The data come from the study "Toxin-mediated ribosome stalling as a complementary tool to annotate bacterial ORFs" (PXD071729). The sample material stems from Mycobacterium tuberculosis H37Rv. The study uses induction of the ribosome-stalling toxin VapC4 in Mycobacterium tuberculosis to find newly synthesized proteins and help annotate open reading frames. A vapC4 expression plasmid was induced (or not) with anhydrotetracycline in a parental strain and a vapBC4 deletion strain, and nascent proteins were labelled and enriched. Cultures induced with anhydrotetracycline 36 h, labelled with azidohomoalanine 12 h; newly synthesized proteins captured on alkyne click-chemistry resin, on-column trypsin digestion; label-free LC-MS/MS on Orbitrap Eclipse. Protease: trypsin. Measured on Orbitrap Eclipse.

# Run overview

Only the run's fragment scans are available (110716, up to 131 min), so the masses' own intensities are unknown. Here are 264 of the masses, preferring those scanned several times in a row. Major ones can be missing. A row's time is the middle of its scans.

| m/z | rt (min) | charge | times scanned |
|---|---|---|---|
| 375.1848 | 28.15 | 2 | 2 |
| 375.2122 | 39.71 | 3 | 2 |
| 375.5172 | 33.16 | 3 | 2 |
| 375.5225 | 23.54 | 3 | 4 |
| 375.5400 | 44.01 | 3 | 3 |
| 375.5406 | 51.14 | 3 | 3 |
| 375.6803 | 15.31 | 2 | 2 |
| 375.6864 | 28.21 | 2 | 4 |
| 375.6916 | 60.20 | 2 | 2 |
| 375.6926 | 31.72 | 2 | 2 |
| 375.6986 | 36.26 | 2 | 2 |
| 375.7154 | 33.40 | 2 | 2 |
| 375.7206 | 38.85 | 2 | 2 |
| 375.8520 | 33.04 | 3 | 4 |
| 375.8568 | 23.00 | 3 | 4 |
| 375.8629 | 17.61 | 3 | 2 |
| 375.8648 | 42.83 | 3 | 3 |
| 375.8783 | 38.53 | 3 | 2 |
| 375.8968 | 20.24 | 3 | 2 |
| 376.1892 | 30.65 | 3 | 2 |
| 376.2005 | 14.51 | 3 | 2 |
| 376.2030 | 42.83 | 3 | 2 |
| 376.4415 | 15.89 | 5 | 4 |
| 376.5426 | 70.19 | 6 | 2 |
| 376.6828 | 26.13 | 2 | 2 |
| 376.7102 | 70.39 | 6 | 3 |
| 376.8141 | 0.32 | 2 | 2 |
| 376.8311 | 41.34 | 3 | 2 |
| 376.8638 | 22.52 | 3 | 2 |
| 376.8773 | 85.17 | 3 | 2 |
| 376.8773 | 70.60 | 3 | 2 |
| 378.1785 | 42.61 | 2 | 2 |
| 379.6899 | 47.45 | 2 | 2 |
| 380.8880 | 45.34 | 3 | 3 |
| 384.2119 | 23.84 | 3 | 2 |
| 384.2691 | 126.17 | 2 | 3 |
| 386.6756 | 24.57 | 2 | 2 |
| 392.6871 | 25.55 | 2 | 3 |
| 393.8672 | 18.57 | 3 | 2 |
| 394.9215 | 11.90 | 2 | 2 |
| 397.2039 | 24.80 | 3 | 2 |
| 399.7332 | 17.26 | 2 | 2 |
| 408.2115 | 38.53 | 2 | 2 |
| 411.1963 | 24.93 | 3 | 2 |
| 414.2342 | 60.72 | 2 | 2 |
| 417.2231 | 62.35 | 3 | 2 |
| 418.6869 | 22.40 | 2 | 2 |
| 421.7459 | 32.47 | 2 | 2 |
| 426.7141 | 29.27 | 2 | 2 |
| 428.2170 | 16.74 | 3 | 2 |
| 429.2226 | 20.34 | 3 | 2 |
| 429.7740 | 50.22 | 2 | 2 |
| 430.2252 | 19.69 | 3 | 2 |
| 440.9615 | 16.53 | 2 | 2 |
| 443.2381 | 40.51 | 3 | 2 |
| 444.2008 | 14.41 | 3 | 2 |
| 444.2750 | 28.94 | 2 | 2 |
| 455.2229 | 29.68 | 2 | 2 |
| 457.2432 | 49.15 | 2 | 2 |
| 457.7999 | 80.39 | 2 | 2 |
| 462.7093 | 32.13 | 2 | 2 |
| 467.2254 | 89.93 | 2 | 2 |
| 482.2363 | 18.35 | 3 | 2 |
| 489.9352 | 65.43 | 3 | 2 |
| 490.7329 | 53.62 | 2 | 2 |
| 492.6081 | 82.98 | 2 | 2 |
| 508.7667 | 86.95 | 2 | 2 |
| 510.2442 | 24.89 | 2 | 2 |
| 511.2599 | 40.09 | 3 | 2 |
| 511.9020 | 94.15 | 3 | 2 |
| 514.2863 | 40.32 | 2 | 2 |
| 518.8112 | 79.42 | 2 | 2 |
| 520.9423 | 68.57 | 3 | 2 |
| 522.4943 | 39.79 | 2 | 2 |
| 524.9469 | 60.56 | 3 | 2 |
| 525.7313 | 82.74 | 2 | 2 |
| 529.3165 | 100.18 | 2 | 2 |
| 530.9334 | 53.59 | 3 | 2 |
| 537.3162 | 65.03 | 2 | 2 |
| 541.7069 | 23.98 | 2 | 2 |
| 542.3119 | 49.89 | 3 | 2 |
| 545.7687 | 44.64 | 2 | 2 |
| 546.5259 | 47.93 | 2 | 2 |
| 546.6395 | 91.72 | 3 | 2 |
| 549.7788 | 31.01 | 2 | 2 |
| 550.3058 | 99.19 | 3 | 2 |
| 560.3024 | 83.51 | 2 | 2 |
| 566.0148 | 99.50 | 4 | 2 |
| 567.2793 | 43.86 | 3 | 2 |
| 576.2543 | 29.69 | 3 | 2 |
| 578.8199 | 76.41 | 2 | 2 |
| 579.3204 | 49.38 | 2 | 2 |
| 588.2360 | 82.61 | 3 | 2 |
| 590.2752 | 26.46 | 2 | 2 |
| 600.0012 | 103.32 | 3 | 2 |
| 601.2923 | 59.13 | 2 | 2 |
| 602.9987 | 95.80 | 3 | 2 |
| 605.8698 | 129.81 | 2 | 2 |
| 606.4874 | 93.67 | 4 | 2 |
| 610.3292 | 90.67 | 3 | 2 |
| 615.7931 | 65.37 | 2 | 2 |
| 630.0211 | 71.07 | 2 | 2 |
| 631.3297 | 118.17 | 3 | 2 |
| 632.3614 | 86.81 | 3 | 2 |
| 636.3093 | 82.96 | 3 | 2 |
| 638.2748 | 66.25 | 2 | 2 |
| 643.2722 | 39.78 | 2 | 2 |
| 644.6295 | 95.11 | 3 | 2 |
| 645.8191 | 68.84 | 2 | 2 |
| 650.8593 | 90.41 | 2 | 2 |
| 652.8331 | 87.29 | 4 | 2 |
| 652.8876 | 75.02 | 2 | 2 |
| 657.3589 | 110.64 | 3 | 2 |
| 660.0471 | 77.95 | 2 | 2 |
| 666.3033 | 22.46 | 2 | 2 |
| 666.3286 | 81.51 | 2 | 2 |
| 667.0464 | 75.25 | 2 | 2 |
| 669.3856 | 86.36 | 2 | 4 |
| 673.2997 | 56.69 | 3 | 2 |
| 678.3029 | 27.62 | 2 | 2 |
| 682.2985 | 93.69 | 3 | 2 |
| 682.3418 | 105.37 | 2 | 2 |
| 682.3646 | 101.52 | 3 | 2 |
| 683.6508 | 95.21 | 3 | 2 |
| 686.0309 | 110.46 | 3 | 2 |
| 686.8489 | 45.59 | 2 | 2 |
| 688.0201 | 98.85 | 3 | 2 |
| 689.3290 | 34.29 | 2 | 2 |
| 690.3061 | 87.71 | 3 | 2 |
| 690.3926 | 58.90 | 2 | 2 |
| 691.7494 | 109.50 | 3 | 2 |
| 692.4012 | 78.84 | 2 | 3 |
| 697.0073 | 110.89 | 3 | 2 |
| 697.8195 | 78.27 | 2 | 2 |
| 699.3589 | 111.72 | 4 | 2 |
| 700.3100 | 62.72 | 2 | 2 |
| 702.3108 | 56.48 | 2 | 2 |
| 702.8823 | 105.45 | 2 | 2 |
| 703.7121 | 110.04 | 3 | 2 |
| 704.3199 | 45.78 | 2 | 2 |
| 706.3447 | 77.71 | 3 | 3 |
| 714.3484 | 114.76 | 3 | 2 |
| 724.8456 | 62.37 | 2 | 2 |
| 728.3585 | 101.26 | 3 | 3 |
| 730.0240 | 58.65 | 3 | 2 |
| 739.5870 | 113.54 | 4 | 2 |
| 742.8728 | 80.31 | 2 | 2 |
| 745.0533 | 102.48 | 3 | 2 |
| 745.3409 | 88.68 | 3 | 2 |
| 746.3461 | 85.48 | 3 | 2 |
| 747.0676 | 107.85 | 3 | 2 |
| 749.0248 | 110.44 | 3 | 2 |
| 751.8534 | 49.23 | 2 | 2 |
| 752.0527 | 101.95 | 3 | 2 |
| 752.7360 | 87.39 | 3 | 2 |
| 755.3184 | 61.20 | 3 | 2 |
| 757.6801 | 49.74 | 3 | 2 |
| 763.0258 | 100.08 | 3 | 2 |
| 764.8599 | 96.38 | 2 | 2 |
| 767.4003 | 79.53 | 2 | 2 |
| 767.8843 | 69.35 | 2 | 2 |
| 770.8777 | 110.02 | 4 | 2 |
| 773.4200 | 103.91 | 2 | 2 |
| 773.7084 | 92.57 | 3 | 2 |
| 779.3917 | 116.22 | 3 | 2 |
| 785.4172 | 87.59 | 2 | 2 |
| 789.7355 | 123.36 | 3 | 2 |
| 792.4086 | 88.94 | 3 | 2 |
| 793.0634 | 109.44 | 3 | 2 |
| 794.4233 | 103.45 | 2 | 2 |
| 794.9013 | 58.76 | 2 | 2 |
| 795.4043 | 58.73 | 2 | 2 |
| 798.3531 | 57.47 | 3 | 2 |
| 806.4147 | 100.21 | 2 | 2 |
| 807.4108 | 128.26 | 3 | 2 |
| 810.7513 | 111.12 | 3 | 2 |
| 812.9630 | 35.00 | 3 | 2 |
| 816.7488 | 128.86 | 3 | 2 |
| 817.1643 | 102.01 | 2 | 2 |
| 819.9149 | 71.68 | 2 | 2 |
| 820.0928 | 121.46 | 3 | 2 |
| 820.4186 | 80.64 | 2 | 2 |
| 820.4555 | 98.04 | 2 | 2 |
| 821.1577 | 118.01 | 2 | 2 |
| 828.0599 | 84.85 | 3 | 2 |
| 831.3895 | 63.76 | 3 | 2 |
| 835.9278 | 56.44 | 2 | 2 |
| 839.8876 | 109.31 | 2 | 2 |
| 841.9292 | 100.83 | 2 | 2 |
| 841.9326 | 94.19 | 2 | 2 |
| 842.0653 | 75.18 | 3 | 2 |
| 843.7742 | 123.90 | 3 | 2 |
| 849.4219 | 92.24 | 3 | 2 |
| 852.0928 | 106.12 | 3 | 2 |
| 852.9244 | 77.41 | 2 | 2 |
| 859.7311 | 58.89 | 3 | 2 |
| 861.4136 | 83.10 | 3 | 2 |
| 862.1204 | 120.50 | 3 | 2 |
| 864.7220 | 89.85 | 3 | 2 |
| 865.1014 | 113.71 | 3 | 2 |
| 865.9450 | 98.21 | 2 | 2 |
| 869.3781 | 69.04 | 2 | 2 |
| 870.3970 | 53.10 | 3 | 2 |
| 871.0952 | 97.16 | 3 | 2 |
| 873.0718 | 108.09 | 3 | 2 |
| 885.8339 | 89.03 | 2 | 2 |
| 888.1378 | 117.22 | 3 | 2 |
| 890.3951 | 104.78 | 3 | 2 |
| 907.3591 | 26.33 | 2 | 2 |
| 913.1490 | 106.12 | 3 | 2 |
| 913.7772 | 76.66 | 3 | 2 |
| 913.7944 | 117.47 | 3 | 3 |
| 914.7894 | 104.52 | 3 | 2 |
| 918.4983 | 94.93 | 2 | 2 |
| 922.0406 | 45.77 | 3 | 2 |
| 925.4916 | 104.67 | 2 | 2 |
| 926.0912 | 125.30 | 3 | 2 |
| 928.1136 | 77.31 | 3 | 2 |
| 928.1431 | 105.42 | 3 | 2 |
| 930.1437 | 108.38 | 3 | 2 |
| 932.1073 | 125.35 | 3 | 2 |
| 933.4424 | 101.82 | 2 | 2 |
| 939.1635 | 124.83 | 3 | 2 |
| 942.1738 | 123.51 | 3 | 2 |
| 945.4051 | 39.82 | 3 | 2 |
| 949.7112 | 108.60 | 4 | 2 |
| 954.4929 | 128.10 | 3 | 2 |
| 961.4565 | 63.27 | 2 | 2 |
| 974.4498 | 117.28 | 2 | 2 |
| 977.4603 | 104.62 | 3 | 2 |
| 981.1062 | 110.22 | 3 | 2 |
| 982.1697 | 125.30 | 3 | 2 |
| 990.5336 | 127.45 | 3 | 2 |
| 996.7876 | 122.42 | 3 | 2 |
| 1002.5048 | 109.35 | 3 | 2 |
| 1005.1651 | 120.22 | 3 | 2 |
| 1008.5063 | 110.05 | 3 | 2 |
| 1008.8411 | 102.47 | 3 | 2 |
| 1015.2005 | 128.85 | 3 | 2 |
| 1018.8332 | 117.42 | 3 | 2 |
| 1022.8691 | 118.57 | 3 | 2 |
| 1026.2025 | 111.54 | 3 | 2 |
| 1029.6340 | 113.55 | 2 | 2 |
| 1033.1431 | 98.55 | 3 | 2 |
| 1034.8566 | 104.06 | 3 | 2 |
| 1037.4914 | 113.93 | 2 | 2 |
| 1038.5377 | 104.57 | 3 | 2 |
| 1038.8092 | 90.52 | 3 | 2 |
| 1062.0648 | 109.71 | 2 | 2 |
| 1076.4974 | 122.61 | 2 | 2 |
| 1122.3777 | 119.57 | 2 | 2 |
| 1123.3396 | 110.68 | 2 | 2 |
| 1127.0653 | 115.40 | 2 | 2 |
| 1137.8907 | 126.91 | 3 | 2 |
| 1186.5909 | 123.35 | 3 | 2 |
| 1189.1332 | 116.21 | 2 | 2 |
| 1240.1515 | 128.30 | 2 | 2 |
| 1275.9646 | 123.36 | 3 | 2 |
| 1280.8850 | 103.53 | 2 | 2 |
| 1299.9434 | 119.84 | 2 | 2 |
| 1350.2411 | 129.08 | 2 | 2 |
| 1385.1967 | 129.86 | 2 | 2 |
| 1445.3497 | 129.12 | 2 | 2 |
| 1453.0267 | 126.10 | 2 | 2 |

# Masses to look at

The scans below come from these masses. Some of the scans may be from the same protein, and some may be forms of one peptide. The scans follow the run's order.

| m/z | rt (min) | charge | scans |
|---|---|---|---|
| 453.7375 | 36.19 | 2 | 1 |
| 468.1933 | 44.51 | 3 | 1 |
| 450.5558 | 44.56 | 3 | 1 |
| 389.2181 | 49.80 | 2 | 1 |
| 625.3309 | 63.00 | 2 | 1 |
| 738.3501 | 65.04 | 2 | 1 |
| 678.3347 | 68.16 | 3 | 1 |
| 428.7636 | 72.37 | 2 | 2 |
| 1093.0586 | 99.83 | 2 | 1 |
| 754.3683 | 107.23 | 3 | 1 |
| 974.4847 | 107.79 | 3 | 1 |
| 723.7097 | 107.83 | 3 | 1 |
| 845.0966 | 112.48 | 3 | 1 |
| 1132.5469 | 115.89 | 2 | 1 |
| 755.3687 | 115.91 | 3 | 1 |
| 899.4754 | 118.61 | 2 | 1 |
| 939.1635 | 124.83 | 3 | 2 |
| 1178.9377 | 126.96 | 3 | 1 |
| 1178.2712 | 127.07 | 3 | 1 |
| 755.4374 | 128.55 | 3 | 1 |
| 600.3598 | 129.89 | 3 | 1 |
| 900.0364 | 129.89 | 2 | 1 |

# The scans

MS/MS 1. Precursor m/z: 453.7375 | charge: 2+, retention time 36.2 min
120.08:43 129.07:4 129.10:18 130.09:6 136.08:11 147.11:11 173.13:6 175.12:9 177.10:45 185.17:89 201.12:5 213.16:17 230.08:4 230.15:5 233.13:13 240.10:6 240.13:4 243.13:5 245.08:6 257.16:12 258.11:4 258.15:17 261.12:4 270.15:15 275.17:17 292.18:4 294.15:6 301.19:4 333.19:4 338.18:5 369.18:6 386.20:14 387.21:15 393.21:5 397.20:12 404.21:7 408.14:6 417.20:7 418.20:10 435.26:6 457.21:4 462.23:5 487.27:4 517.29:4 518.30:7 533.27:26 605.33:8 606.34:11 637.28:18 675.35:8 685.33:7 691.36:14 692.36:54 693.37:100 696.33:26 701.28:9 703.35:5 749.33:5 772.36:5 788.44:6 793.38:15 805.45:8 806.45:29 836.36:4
Potential peptides:
* IPYAEASR (90%)
Source protein: HTH-type transcriptional regulator AlkX (alkX, O05892)
Matched peaks:
175.12 → y1
333.19 → y3
462.23 → y4
533.27 → y5
696.33 → y6
793.38 → y7
397.20 → y7 2+
136.08 → imm Y
Likely also present: ASDM[Oxidation]WGPK, 2+, precursor 454.20. Ions: y1 147.11, y3 301.19, y4 487.27, y6 749.33, y7 836.36

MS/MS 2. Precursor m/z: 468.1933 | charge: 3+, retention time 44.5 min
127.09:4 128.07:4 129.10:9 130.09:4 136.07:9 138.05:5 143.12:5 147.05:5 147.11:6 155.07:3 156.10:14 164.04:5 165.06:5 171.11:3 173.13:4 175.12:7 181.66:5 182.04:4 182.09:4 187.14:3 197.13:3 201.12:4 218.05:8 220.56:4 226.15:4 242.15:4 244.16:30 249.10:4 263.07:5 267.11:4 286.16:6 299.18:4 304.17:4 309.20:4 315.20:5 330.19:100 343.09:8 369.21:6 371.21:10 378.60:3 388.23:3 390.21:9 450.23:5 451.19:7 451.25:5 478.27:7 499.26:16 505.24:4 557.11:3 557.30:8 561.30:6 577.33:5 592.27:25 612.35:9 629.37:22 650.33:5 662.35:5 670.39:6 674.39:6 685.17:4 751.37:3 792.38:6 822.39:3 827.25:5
Potential peptides:
* VAGC[Carbamidomethyl]DQAAVYAPK + an iron(III) ion in place of three protons (+52.911 Da) (site open) (40%)
* something unlisted (60%)
Source protein: 3-oxoacyl-[acyl-carrier-protein] synthase 1 (kasA, P9WQD9), if the peptide is right
Matched peaks:
147.11 → y1
244.16 → y2
315.20 → y3
478.27 → y4
577.33 → y5
171.11 → b2
129.10 → y1-H2O
130.09 → y1-NH3
226.15 → y2-H2O
143.12 → a2
136.07 → imm Y

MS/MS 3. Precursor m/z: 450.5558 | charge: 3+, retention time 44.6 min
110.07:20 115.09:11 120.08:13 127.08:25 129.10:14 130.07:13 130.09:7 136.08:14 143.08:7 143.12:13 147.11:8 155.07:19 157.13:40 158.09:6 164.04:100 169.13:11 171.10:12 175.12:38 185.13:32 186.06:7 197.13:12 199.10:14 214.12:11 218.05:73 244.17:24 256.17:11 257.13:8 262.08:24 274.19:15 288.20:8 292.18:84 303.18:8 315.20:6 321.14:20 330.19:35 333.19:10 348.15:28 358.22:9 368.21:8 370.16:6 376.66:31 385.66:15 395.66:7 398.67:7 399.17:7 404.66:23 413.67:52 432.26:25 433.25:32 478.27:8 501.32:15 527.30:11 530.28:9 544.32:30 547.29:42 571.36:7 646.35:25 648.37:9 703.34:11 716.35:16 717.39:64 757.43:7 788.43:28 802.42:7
Potential peptides:
* VAGC[Carbamidomethyl]DQAAVYAPK (90%)
Source protein: 3-oxoacyl-[acyl-carrier-protein] synthase 1 (kasA, P9WQD9)
Matched peaks:
147.11 → y1
244.17 → y2
315.20 → y3
478.27 → y4
648.37 → y6
129.10 → y1-H2O
130.09 → y1-NH3
370.16 → b4-H2O
143.12 → a2
136.08 → imm Y

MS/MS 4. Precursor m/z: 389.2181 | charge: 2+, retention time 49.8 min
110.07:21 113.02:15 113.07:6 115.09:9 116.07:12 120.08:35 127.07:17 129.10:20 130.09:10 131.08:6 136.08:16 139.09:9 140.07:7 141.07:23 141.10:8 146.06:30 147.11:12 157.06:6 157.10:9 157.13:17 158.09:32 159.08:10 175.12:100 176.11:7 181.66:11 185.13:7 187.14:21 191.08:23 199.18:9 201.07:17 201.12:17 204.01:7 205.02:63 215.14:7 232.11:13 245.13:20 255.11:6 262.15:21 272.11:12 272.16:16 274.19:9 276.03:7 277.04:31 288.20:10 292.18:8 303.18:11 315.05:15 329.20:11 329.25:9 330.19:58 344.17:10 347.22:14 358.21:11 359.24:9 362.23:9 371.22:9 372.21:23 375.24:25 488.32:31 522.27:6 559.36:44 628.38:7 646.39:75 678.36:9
Potential peptides:
* MSALLSR (99%)
Source protein: SteA-like C-terminal domain-containing protein (Rv1697, O33198)
Matched peaks:
175.12 → y1
262.15 → y2
375.24 → y3
488.32 → y4
559.36 → y5
646.39 → y6
158.09 → y1-NH3
245.13 → y2-NH3
358.21 → y3-NH3
628.38 → y6-H2O
201.07 → b2-H2O
272.11 → b3-H2O
191.08 → a2
272.16 → int. SAL

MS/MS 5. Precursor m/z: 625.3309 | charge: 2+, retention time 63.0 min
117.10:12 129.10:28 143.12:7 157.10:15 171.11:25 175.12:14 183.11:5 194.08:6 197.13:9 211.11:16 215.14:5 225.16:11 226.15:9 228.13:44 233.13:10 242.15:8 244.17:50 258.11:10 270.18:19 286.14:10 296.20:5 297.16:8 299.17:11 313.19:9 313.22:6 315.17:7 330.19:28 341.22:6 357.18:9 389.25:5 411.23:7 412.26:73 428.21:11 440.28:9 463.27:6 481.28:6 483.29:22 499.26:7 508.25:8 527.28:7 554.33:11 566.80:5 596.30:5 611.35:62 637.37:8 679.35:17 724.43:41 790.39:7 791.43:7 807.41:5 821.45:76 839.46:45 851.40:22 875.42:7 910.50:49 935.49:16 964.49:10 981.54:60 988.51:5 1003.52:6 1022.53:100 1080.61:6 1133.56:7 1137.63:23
Potential peptides:
* VQSNPSTFLTR (99%)
Source protein: SteA-like C-terminal domain-containing protein (Rv1697, O33198)
Matched peaks:
175.12 → y1
389.25 → y3
637.37 → y5
821.45 → y7
411.23 → y7 2+
935.49 → y8
1022.53 → y9
228.13 → b2
315.17 → b3
1133.56 → y10-NH3
566.80 → y10-H2O 2+
211.11 → b2-NH3
297.16 → b3-H2O
508.25 → b5-H2O
Likely also present: GVEIGDGFQTAR, 2+, precursor 625.31. Ions: b2 157.10, b3 286.14, y6 679.35, y8 851.40, y9 964.49

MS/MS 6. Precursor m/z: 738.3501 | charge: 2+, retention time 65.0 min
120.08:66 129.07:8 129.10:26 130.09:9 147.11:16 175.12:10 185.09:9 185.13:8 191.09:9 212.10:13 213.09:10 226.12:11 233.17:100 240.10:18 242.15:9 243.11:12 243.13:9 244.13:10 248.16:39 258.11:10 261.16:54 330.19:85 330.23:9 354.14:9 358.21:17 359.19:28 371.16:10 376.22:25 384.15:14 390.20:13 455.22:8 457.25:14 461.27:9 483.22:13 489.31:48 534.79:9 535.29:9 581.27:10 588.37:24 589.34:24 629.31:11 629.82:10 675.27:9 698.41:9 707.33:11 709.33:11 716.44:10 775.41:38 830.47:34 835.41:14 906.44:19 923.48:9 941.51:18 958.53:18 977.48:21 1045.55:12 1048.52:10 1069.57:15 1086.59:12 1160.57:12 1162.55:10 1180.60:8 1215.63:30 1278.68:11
Potential peptides:
* MSPDGNVWGATVNK (99%)
Source protein: Probable conserved lipoprotein LppZ (lppZ, I6Y293)
Matched peaks:
147.11 → y1
261.16 → y2
461.27 → y4
589.34 → y6
775.41 → y7
1045.55 → y10
1160.57 → y11
629.31 → y12 2+
129.10 → y1-H2O
130.09 → y1-NH3
244.13 → y2-NH3
191.09 → a2
Likely also present: FLEQQNQVLQTK, 2+, precursor 738.40. Ions: y2 248.16, y3 376.22, b3 390.20, y4 489.31, y5 588.37, y6 716.44, y7 830.47, y8 958.53, y9 1086.59

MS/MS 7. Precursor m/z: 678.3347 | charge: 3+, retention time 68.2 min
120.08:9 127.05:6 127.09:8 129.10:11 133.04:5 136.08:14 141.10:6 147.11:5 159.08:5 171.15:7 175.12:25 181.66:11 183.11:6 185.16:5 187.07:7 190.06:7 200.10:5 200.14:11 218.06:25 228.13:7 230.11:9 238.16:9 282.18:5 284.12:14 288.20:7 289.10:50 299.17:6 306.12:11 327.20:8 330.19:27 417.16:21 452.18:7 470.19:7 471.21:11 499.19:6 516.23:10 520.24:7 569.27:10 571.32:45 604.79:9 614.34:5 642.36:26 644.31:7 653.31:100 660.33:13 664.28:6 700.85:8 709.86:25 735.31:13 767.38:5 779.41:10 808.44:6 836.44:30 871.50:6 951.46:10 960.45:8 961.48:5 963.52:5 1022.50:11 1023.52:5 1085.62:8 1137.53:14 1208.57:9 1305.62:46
Potential peptides:
* C[Carbamidomethyl]GAQVVLPADADGHAPGLER (99%)
Source protein: SteA-like C-terminal domain-containing protein (Rv1697, O33198)
Matched peaks:
175.12 → y1
571.32 → y5
642.36 → y6
779.41 → y7
836.44 → y8
951.46 → y9
1022.50 → y10
1137.53 → y11
569.27 → y11 2+
1208.57 → y12
604.79 → y12 2+
1305.62 → y13
653.31 → y13 2+
709.86 → y14 2+
218.06 → b2
289.10 → b3
417.16 → b4
516.23 → b5
644.31 → y13-H2O 2+
700.85 → y14-H2O 2+
499.19 → b5-NH3
133.04 → a1
190.06 → a2
159.08 → int. AD-CO
187.07 → int. AD
200.10 → int. AQ
200.14 → int. QV-CO
228.13 → int. QV
282.18 → int. LPA
284.12 → int. PAD
299.17 → int. AQV
327.20 → int. QVV
470.19 → int. PADAD

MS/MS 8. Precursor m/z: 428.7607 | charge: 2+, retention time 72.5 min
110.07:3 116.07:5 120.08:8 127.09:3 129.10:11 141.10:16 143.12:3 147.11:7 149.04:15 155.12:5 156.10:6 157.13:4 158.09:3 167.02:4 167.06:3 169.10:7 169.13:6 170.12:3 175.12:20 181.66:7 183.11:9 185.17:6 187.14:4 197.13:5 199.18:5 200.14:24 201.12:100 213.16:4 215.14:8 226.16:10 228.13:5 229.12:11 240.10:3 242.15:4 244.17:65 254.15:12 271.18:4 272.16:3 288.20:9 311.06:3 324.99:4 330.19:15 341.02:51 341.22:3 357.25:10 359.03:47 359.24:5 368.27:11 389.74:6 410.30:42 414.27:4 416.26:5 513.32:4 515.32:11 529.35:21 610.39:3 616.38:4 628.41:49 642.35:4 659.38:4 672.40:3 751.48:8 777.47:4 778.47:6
Potential peptides:
* DILTGIPK (99%)
Source protein: Probable conserved lipoprotein LppZ (lppZ, I6Y293)
Matched peaks:
147.11 → y1
244.17 → y2
357.25 → y3
414.27 → y4
515.32 → y5
628.41 → y6
229.12 → b2
129.10 → y1-H2O
226.16 → y2-H2O
610.39 → y6-H2O
201.12 → a2
254.15 → int. LTG-H2O
272.16 → int. LTG

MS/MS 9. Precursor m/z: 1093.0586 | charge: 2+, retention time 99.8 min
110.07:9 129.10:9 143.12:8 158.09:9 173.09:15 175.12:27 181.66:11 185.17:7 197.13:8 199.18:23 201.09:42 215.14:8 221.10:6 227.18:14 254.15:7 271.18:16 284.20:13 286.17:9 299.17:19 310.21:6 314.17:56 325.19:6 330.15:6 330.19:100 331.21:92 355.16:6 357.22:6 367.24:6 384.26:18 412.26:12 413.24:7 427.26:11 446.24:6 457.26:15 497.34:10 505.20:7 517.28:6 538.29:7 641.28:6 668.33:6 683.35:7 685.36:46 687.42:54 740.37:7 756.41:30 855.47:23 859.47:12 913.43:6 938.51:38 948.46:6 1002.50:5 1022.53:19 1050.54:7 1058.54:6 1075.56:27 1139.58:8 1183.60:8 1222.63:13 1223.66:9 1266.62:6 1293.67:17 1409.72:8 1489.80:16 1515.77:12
Potential peptides:
* LLGAGITSDAFHM[Oxidation]VAPAADGVR (99%)
Source protein: 3-oxoacyl-[acyl-carrier-protein] synthase 1 (kasA, P9WQD9)
Matched peaks:
175.12 → y1
331.21 → y3
446.24 → y4
517.28 → y5
685.36 → y7
756.41 → y8
855.47 → y9
1002.50 → y10
227.18 → b2
284.20 → b3
412.26 → b5
1183.60 → b12
158.09 → y1-NH3
668.33 → y7-NH3
938.51 → y10-CH4SO
1075.56 → y11-CH4SO
1222.63 → y12-CH4SO
1293.67 → y13-CH4SO
199.18 → a2
384.26 → a5
299.17 → int. LGAG
355.16 → int. PAAD
110.07 → imm H

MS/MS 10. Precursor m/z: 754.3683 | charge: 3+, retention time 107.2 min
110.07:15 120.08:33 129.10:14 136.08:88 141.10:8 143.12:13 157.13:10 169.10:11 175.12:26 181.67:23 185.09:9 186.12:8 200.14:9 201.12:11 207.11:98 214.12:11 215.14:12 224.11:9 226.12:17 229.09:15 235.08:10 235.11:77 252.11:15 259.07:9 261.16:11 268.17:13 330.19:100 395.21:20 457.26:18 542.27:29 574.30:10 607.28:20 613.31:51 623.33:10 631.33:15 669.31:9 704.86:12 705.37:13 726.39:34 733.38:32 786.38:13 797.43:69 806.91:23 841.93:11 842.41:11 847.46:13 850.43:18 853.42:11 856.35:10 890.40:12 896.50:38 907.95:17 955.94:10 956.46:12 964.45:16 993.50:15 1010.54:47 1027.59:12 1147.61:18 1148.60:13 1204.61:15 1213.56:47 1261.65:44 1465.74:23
Potential peptides:
* YAVNNSFGFGGHNVALAFGRY (99%)
Source protein: 3-oxoacyl-[acyl-carrier-protein] synthase 1 (kasA, P9WQD9)
Matched peaks:
395.21 → y3
542.27 → y4
613.31 → y5
726.39 → y6
797.43 → y7
896.50 → y8
1010.54 → y9
1147.61 → y10
574.30 → y10 2+
1204.61 → y11
1261.65 → y12
631.33 → y12 2+
704.86 → y13 2+
1465.74 → y14
733.38 → y14 2+
806.91 → y15 2+
850.43 → y16 2+
964.45 → y18 2+
235.11 → b2
993.50 → y9-NH3
955.94 → y18-NH3 2+
207.11 → a2
186.12 → int. VN-CO
214.12 → int. VN
224.11 → int. HN-CO
229.09 → int. NN
252.11 → int. HN
110.07 → imm H
120.08 → imm F
136.08 → imm Y
705.37 → y13 2+ M+1

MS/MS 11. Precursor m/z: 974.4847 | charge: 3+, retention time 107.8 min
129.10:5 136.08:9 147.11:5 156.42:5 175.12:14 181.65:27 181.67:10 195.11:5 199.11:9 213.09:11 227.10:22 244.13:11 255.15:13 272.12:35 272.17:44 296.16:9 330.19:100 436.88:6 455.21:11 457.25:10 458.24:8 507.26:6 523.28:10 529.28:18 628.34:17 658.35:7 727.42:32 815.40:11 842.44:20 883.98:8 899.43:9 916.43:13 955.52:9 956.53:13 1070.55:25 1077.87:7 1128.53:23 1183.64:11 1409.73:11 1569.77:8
Potential peptides:
* DGVIPPTLNYETPDPEIDLDVVAGEPR (90%)
Source protein: 3-oxoacyl-[acyl-carrier-protein] synthase 1 (kasA, P9WQD9)
Matched peaks:
175.12 → y1
272.17 → y2
458.24 → y4
529.28 → y5
628.34 → y6
727.42 → y7
842.44 → y8
955.52 → y9
1183.64 → y11
1409.73 → y13
272.12 → b3
1070.55 → b10
255.15 → y2-NH3
244.13 → a3
195.11 → int. PP
199.11 → int. PT
213.09 → int. PD
227.10 → int. PE
296.16 → int. PPT
455.21 → int. DPEI
523.28 → int. PPTLN
136.08 → imm Y

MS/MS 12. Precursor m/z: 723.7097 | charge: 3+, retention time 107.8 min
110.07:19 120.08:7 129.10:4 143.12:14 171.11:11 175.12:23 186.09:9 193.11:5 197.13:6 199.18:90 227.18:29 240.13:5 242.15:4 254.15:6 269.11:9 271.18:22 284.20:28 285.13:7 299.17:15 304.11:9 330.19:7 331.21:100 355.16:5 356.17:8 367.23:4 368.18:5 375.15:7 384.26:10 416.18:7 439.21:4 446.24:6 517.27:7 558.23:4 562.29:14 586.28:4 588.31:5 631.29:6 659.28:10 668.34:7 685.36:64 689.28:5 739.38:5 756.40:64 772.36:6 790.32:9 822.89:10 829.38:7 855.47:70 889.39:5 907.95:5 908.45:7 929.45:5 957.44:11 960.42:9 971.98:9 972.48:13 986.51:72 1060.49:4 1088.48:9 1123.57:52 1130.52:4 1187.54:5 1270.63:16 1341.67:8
Against scan 9, the neutral mass is about 16.00 Da lighter. The peaks in common include that scan's b3, y1, y3, y4, y5, y7, y8 and y9. Moved by the same mass: scan 9's y10 to 986.51.
Potential peptides:
* LLGAGITSDAFHMVAPAADGVR (99%)
Source protein: 3-oxoacyl-[acyl-carrier-protein] synthase 1 (kasA, P9WQD9)
Matched peaks:
175.12 → y1
331.21 → y3
446.24 → y4
517.27 → y5
588.31 → y6
685.36 → y7
756.40 → y8
855.47 → y9
986.51 → y10
1123.57 → y11
562.29 → y11 2+
1270.63 → y12
1341.67 → y13
822.89 → y16 2+
907.95 → y18 2+
971.98 → y20 2+
227.18 → b2
284.20 → b3
668.34 → y7-NH3
739.38 → y8-NH3
199.18 → a2
143.12 → int. LG-CO
171.11 → int. LG
186.09 → int. GAG
240.13 → int. APA
242.15 → int. LGA
269.11 → int. HM
285.13 → int. FH
299.17 → int. LGAG
304.11 → int. TSD
355.16 → int. PAAD
356.17 → int. AFH
368.18 → int. HMV
375.15 → int. TSDA
416.18 → int. FHM
439.21 → int. HMVA
110.07 → imm H
120.08 → imm F
908.45 → y18 2+ M+1
972.48 → y20 2+ M+1

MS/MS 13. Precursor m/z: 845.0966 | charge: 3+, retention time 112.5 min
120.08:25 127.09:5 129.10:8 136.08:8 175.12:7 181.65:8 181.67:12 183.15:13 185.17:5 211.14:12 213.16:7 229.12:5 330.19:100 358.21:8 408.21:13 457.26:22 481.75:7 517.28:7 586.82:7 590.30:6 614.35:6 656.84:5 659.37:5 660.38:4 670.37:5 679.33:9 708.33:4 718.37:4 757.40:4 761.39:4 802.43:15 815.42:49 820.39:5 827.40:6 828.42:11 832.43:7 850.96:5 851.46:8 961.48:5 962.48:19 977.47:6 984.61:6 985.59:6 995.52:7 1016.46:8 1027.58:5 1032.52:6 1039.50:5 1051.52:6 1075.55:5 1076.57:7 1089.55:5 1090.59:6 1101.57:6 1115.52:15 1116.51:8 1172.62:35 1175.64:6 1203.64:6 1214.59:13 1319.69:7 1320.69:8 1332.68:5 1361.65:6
Potential peptides:
* TAGDAEKLDDVVFPLFPQGGGFPR (90%)
Source protein: Probable conserved lipoprotein LppZ (lppZ, I6Y293)
Matched peaks:
175.12 → y1
590.30 → y6
718.37 → y7
815.42 → y8
408.21 → y8 2+
962.48 → y9
481.75 → y9 2+
1075.55 → y10
1172.62 → y11
586.82 → y11 2+
1319.69 → y12
1016.46 → b10
1115.52 → b11
1214.59 → b12
1361.65 → b13
358.21 → int. FPL
120.08 → imm F
1076.57 → y10 M+1
1320.69 → y12 M+1

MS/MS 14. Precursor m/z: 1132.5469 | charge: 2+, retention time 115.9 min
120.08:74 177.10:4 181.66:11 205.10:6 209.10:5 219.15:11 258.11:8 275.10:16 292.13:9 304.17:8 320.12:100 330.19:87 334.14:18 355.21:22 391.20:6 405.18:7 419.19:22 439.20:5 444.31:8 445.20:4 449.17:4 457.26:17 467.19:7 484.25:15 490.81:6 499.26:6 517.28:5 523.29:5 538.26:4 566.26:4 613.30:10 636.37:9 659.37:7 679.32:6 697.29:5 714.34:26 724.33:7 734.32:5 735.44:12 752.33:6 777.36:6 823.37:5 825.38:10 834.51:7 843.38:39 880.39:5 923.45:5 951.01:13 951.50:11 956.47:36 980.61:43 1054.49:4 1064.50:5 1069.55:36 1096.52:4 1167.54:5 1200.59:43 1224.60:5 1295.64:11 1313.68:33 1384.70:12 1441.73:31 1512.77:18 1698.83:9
Potential peptides:
* DGFVFGEAGALMLIETEEHAK (99%)
Source protein: 3-oxoacyl-[acyl-carrier-protein] synthase 1 (kasA, P9WQD9)
Matched peaks:
355.21 → y3
484.25 → y4
613.30 → y5
714.34 → y6
843.38 → y7
956.47 → y8
1069.55 → y9
1200.59 → y10
1313.68 → y11
1384.70 → y12
1441.73 → y13
1512.77 → y14
1698.83 → y16
923.45 → y17 2+
320.12 → b3
419.19 → b4
566.26 → b5
752.33 → b7
823.37 → b8
880.39 → b9
1064.50 → b11
825.38 → y7-H2O
734.32 → b7-H2O
292.13 → a3
391.20 → a4
538.26 → a5
724.33 → a7
177.10 → int. GF-CO
205.10 → int. GF
209.10 → int. HA
258.11 → int. GEA
304.17 → int. GFV
334.14 → int. FGE
405.18 → int. FGEA
120.08 → imm F

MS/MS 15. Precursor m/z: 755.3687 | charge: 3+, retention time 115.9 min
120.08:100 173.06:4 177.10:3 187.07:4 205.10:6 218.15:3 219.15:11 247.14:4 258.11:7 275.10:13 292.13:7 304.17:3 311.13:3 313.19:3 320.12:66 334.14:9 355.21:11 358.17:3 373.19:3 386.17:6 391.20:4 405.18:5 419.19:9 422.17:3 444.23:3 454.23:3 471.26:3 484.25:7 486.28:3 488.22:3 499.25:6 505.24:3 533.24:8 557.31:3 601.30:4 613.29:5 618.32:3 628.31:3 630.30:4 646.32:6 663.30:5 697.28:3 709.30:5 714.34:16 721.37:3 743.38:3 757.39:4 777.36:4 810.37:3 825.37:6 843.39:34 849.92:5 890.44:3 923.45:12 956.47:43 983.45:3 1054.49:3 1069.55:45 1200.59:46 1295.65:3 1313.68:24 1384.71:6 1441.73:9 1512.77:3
The same neutral mass as scan 14, in a different charge state and at about the same time. Recurring here: that scan's y8, y9, y10, y11, y12, y13, y14 and y17 2+.
Potential peptides:
* DGFVFGEAGALMLIETEEHAK (99%)
Source protein: 3-oxoacyl-[acyl-carrier-protein] synthase 1 (kasA, P9WQD9)
Matched peaks:
218.15 → y2
355.21 → y3
484.25 → y4
613.29 → y5
714.34 → y6
843.39 → y7
956.47 → y8
1069.55 → y9
1200.59 → y10
1313.68 → y11
1384.71 → y12
1441.73 → y13
721.37 → y13 2+
1512.77 → y14
849.92 → y16 2+
923.45 → y17 2+
173.06 → b2
320.12 → b3
419.19 → b4
825.37 → y7-H2O
292.13 → a3
391.20 → a4
177.10 → int. GF-CO
187.07 → int. GE
205.10 → int. GF
219.15 → int. FV-CO
247.14 → int. FV
258.11 → int. GEA
304.17 → int. GFV
313.19 → int. AGAL
334.14 → int. FGE
373.19 → int. GALM
405.18 → int. FGEA
120.08 → imm F

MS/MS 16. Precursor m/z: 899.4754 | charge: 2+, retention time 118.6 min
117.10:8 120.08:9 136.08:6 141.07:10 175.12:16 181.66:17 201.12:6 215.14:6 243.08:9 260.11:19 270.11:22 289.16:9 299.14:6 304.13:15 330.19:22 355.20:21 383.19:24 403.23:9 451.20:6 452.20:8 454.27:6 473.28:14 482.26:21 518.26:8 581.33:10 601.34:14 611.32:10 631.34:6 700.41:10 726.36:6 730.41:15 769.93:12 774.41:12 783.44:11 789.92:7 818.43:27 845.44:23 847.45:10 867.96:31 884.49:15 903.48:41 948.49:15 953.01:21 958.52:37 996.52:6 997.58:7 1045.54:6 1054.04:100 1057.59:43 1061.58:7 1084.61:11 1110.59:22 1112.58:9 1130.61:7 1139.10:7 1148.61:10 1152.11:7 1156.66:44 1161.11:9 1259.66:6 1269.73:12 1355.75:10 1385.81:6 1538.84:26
Potential peptides:
* VC[Carbamidomethyl]PGDIVVLDVLDLDR (99%)
Source protein: SteA-like C-terminal domain-containing protein (Rv1697, O33198)
Matched peaks:
175.12 → y1
403.23 → y3
518.26 → y4
631.34 → y5
730.41 → y6
845.44 → y7
958.52 → y8
1057.59 → y9
1156.66 → y10
1269.73 → y11
1538.84 → y14
769.93 → y14 2+
260.11 → b2
270.11 → int. PGD
383.19 → int. PGDI
482.26 → int. PGDIV
581.33 → int. PGDIVV

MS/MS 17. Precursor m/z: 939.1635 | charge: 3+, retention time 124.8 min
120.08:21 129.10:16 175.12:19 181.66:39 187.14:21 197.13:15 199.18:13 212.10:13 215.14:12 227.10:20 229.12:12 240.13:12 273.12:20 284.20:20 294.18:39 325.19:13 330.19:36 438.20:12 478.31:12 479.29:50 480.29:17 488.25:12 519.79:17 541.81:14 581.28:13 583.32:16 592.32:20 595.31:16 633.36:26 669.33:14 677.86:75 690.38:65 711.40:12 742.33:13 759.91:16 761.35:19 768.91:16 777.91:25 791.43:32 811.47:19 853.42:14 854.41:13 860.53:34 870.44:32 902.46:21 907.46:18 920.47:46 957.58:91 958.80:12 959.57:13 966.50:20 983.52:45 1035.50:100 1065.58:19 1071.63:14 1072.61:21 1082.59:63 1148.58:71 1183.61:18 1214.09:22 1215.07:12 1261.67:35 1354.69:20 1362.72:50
Potential peptides:
* YPNLGPEVLVTNGVTLIDETGPEIFK (99%)
Source protein: SteA-like C-terminal domain-containing protein (Rv1697, O33198)
Matched peaks:
294.18 → y2
633.36 → y5
690.38 → y6
791.43 → y7
920.47 → y8
1035.50 → y9
1148.58 → y10
1261.67 → y11
1362.72 → y12
759.91 → y14 2+
488.25 → b4
870.44 → b8
983.52 → b9
1082.59 → b10
1354.69 → b13
129.10 → y1-H2O
902.46 → y8-H2O
853.42 → b8-NH3
966.50 → b9-NH3
187.14 → int. TL-CO
197.13 → int. TL-H2O
212.10 → int. PN
215.14 → int. TL
227.10 → int. PE
229.12 → int. EV
273.12 → int. TNG
325.19 → int. PNL
120.08 → imm F

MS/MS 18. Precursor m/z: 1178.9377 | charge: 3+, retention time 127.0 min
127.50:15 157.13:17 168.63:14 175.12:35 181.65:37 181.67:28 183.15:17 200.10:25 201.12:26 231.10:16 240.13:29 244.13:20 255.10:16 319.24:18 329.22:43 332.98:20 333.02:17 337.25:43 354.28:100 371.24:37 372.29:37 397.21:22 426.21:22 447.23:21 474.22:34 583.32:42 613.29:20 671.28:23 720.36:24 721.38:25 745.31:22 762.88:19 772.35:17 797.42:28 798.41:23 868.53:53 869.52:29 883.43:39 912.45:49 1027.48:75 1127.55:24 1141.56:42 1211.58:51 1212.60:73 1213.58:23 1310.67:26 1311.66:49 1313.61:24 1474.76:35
Potential peptides:
* ISGVTEPGELSVHYPFPIADLVALDDALTYSSR via the M+2 peak (90%)
Source protein: Uncharacterized protein Rv2468c (Rv2468c, P9WLA7)
Matched peaks:
175.12 → y1
613.29 → y5
797.42 → y7
912.45 → y8
1027.48 → y9
1211.58 → y11
1310.67 → y12
201.12 → b2
240.13 → b3-H2O
244.13 → int. SGV
397.21 → int. PGEL

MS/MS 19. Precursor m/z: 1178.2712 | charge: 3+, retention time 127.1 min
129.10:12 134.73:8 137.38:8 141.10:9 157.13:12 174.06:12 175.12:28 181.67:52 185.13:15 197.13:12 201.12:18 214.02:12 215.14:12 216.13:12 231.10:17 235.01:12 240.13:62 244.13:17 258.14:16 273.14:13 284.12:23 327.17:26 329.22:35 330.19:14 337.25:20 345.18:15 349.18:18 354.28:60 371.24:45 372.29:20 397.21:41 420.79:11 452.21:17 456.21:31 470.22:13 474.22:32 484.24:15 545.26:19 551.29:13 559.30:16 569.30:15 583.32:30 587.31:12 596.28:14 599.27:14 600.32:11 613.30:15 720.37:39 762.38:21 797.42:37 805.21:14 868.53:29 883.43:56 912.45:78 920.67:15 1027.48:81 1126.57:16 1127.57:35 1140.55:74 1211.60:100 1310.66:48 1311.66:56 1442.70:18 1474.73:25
Potential peptides:
* ISGVTEPGELSVHYPFPIADLVALDDALTYSSR (90%)
Source protein: Uncharacterized protein Rv2468c (Rv2468c, P9WLA7)
Matched peaks:
175.12 → y1
349.18 → y3
613.30 → y5
797.42 → y7
912.45 → y8
1027.48 → y9
1140.55 → y10
1211.60 → y11
1310.66 → y12
201.12 → b2
258.14 → b3
587.31 → b6
596.28 → y5-NH3
240.13 → b3-H2O
569.30 → b6-H2O
244.13 → int. SGV
284.12 → int. EPG
345.18 → int. SGVT
397.21 → int. PGEL
484.24 → int. PGELS
545.26 → int. HYPF
1311.66 → y12 M+1

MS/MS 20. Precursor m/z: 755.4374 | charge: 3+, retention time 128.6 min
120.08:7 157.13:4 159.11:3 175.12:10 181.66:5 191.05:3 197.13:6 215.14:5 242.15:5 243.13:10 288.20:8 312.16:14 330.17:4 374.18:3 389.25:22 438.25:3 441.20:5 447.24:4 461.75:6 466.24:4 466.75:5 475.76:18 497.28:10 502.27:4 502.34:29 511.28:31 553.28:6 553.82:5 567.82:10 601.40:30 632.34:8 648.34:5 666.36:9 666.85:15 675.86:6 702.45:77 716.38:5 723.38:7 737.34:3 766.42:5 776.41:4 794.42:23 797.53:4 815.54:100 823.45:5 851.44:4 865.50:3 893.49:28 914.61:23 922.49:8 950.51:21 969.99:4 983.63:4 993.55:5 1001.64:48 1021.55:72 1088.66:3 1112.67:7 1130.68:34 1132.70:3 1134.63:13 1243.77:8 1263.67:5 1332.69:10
Potential peptides:
* SALGHSIGAVGALESVLTVLTLR (99%)
Source protein: 3-oxoacyl-[acyl-carrier-protein] synthase 1 (kasA, P9WQD9)
Matched peaks:
175.12 → y1
288.20 → y2
389.25 → y3
502.34 → y4
601.40 → y5
702.45 → y6
815.54 → y7
914.61 → y8
1001.64 → y9
1130.68 → y10
1243.77 → y11
466.24 → b5
553.28 → b6
666.36 → b7
723.38 → b8
794.42 → b9
893.49 → b10
447.24 → b10 2+
950.51 → b11
475.76 → b11 2+
1021.55 → b12
511.28 → b12 2+
1134.63 → b13
567.82 → b13 2+
1263.67 → b14
632.34 → b14 2+
675.86 → b15 2+
797.53 → y7-H2O
983.63 → y9-H2O
1112.67 → y10-H2O
648.34 → b7-H2O
776.41 → b9-H2O
438.25 → b10-H2O 2+
466.75 → b11-H2O 2+
1332.69 → b15-H2O
666.85 → b15-H2O 2+
716.38 → b16-H2O 2+
823.45 → b18-H2O 2+
766.42 → a9
993.55 → a12
197.13 → int. LT-H2O
215.14 → int. LT
242.15 → int. ALG
243.13 → int. LE
312.16 → int. LES-H2O
330.17 → int. LES

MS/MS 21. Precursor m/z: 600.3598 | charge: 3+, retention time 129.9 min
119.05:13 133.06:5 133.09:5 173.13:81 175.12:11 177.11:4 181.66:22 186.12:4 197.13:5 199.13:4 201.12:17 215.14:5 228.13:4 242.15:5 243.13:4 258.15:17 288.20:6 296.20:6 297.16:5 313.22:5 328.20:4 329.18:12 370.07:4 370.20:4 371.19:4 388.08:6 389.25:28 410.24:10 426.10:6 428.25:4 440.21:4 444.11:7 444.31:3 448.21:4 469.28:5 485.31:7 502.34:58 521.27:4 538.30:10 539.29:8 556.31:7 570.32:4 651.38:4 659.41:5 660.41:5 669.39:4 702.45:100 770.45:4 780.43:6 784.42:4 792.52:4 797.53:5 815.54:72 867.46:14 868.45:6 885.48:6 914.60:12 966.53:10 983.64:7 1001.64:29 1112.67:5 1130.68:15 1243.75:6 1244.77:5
Against scan 20, the neutral mass is about 465.23 Da lighter. The peaks in common include scan 20's y3, y4, y6, y7, y8, y9, y10 and y11. Moved by the same mass: scan 20's b7 to 201.12 (b2 here), b8 to 258.15 (b3 here), b9 to 329.18 (b4 here), b10 to 428.25 (b5 here), b12 to 556.31 (b7 here).
Potential peptides:
* SIGAVGALESVLTVLTLR (99%)
Source protein: 3-oxoacyl-[acyl-carrier-protein] synthase 1 (kasA, P9WQD9)
Matched peaks:
175.12 → y1
288.20 → y2
389.25 → y3
502.34 → y4
702.45 → y6
815.54 → y7
914.60 → y8
1001.64 → y9
1130.68 → y10
1243.75 → y11
201.12 → b2
258.15 → b3
329.18 → b4
428.25 → b5
556.31 → b7
669.39 → b8
186.12 → y3-H2O 2+
485.31 → y4-NH3
797.53 → y7-H2O
983.64 → y9-H2O
1112.67 → y10-H2O
410.24 → b5-H2O
538.30 → b7-H2O
651.38 → b8-H2O
780.43 → b9-H2O
867.46 → b10-H2O
966.53 → b11-H2O
173.13 → a2
197.13 → int. LT-H2O
215.14 → int. LT
228.13 → int. GAV
242.15 → int. IGA
243.13 → int. LE
371.19 → int. GALE

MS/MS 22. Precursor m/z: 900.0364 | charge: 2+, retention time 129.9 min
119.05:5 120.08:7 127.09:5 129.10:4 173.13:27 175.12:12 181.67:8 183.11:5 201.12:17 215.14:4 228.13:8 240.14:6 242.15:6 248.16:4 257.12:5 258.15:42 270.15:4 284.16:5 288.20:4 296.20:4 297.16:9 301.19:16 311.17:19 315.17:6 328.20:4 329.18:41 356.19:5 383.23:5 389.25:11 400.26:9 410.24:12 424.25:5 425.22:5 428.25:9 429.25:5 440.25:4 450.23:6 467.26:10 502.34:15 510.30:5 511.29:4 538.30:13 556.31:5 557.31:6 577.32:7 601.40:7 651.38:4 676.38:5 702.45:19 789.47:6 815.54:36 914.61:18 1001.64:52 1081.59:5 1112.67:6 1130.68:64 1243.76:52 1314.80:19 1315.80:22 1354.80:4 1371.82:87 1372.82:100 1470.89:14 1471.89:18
The same neutral mass as scan 21, at another charge and at about the same time. Shared peaks include scan 21's y3, y4, y6, y7, y8, y9, y10 and y11.
Potential peptides:
* SIGAVGALESVLTVLTLR (99%)
Source protein: 3-oxoacyl-[acyl-carrier-protein] synthase 1 (kasA, P9WQD9)
Matched peaks:
175.12 → y1
288.20 → y2
389.25 → y3
502.34 → y4
601.40 → y5
702.45 → y6
815.54 → y7
914.61 → y8
1001.64 → y9
1130.68 → y10
1243.76 → y11
1314.80 → y12
1371.82 → y13
1470.89 → y14
201.12 → b2
258.15 → b3
329.18 → b4
428.25 → b5
556.31 → b7
1112.67 → y10-H2O
1354.80 → y13-NH3
183.11 → b2-H2O
240.14 → b3-H2O
311.17 → b4-H2O
410.24 → b5-H2O
467.26 → b6-H2O
538.30 → b7-H2O
651.38 → b8-H2O
173.13 → a2
301.19 → a4
400.26 → a5
215.14 → int. LT
228.13 → int. GAV
242.15 → int. IGA
1315.80 → y12 M+1
1372.82 → y13 M+1
1471.89 → y14 M+1

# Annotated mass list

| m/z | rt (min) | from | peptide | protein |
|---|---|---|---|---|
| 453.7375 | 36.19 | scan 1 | IPYAEASR | alkX |
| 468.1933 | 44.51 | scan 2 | VAGC[Carbamidomethyl]DQAAVYAPK, carrying an iron(III) ion in place of three protons (+52.911 Da) at an undetermined site (only a guess) | kasA, if the peptide is right |
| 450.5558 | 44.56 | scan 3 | VAGC[Carbamidomethyl]DQAAVYAPK | kasA |
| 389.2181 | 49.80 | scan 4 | MSALLSR | SteA-like C-terminal domain-containing protein (O33198) |
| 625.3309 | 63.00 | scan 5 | VQSNPSTFLTR | SteA-like C-terminal domain-containing protein (O33198) |
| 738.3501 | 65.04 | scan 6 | MSPDGNVWGATVNK | lppZ |
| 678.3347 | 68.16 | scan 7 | C[Carbamidomethyl]GAQVVLPADADGHAPGLER | SteA-like C-terminal domain-containing protein (O33198) |
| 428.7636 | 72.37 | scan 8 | DILTGIPK | lppZ |
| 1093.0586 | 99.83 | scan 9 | LLGAGITSDAFHM[Oxidation]VAPAADGVR | kasA |
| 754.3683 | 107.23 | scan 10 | YAVNNSFGFGGHNVALAFGRY | kasA |
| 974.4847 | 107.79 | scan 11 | DGVIPPTLNYETPDPEIDLDVVAGEPR | kasA |
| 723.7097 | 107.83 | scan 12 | LLGAGITSDAFHMVAPAADGVR | kasA |
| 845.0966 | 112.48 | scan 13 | TAGDAEKLDDVVFPLFPQGGGFPR | lppZ |
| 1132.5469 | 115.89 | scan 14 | DGFVFGEAGALMLIETEEHAK | kasA |
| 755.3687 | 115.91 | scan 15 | DGFVFGEAGALMLIETEEHAK | kasA |
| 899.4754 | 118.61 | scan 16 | VC[Carbamidomethyl]PGDIVVLDVLDLDR | SteA-like C-terminal domain-containing protein (O33198) |
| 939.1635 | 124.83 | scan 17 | YPNLGPEVLVTNGVTLIDETGPEIFK | SteA-like C-terminal domain-containing protein (O33198) |
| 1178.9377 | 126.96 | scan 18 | ISGVTEPGELSVHYPFPIADLVALDDALTYSSR via the M+2 peak | Rv2468c |
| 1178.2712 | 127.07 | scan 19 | ISGVTEPGELSVHYPFPIADLVALDDALTYSSR | Rv2468c |
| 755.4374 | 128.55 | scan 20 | SALGHSIGAVGALESVLTVLTLR | kasA |
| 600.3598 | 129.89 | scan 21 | SIGAVGALESVLTVLTLR | kasA |
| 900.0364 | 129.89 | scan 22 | SIGAVGALESVLTVLTLR | kasA |

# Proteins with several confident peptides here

- Scans 3, 9, 10, 11, 12, 14, 15, 20, 21 and 22: 7 peptides of 3-oxoacyl-[acyl-carrier-protein] synthase 1 (kasA, P9WQD9). These scans cover residues 235-255, 265-286, 328-390 and 396-416 of its 416 residues. Scan 2 may belong here too.
- Scans 4, 5, 7, 16 and 17: 5 peptides of SteA-like C-terminal domain-containing protein (Rv1697, O33198). These scans cover residues 3-9, 33-48, 73-98, 243-262 and 313-323 of its 393 residues.
- Scans 6, 8 and 13: 3 peptides of Probable conserved lipoprotein LppZ (lppZ, I6Y293). These scans cover residues 162-169 and 330-367 of its 373 residues.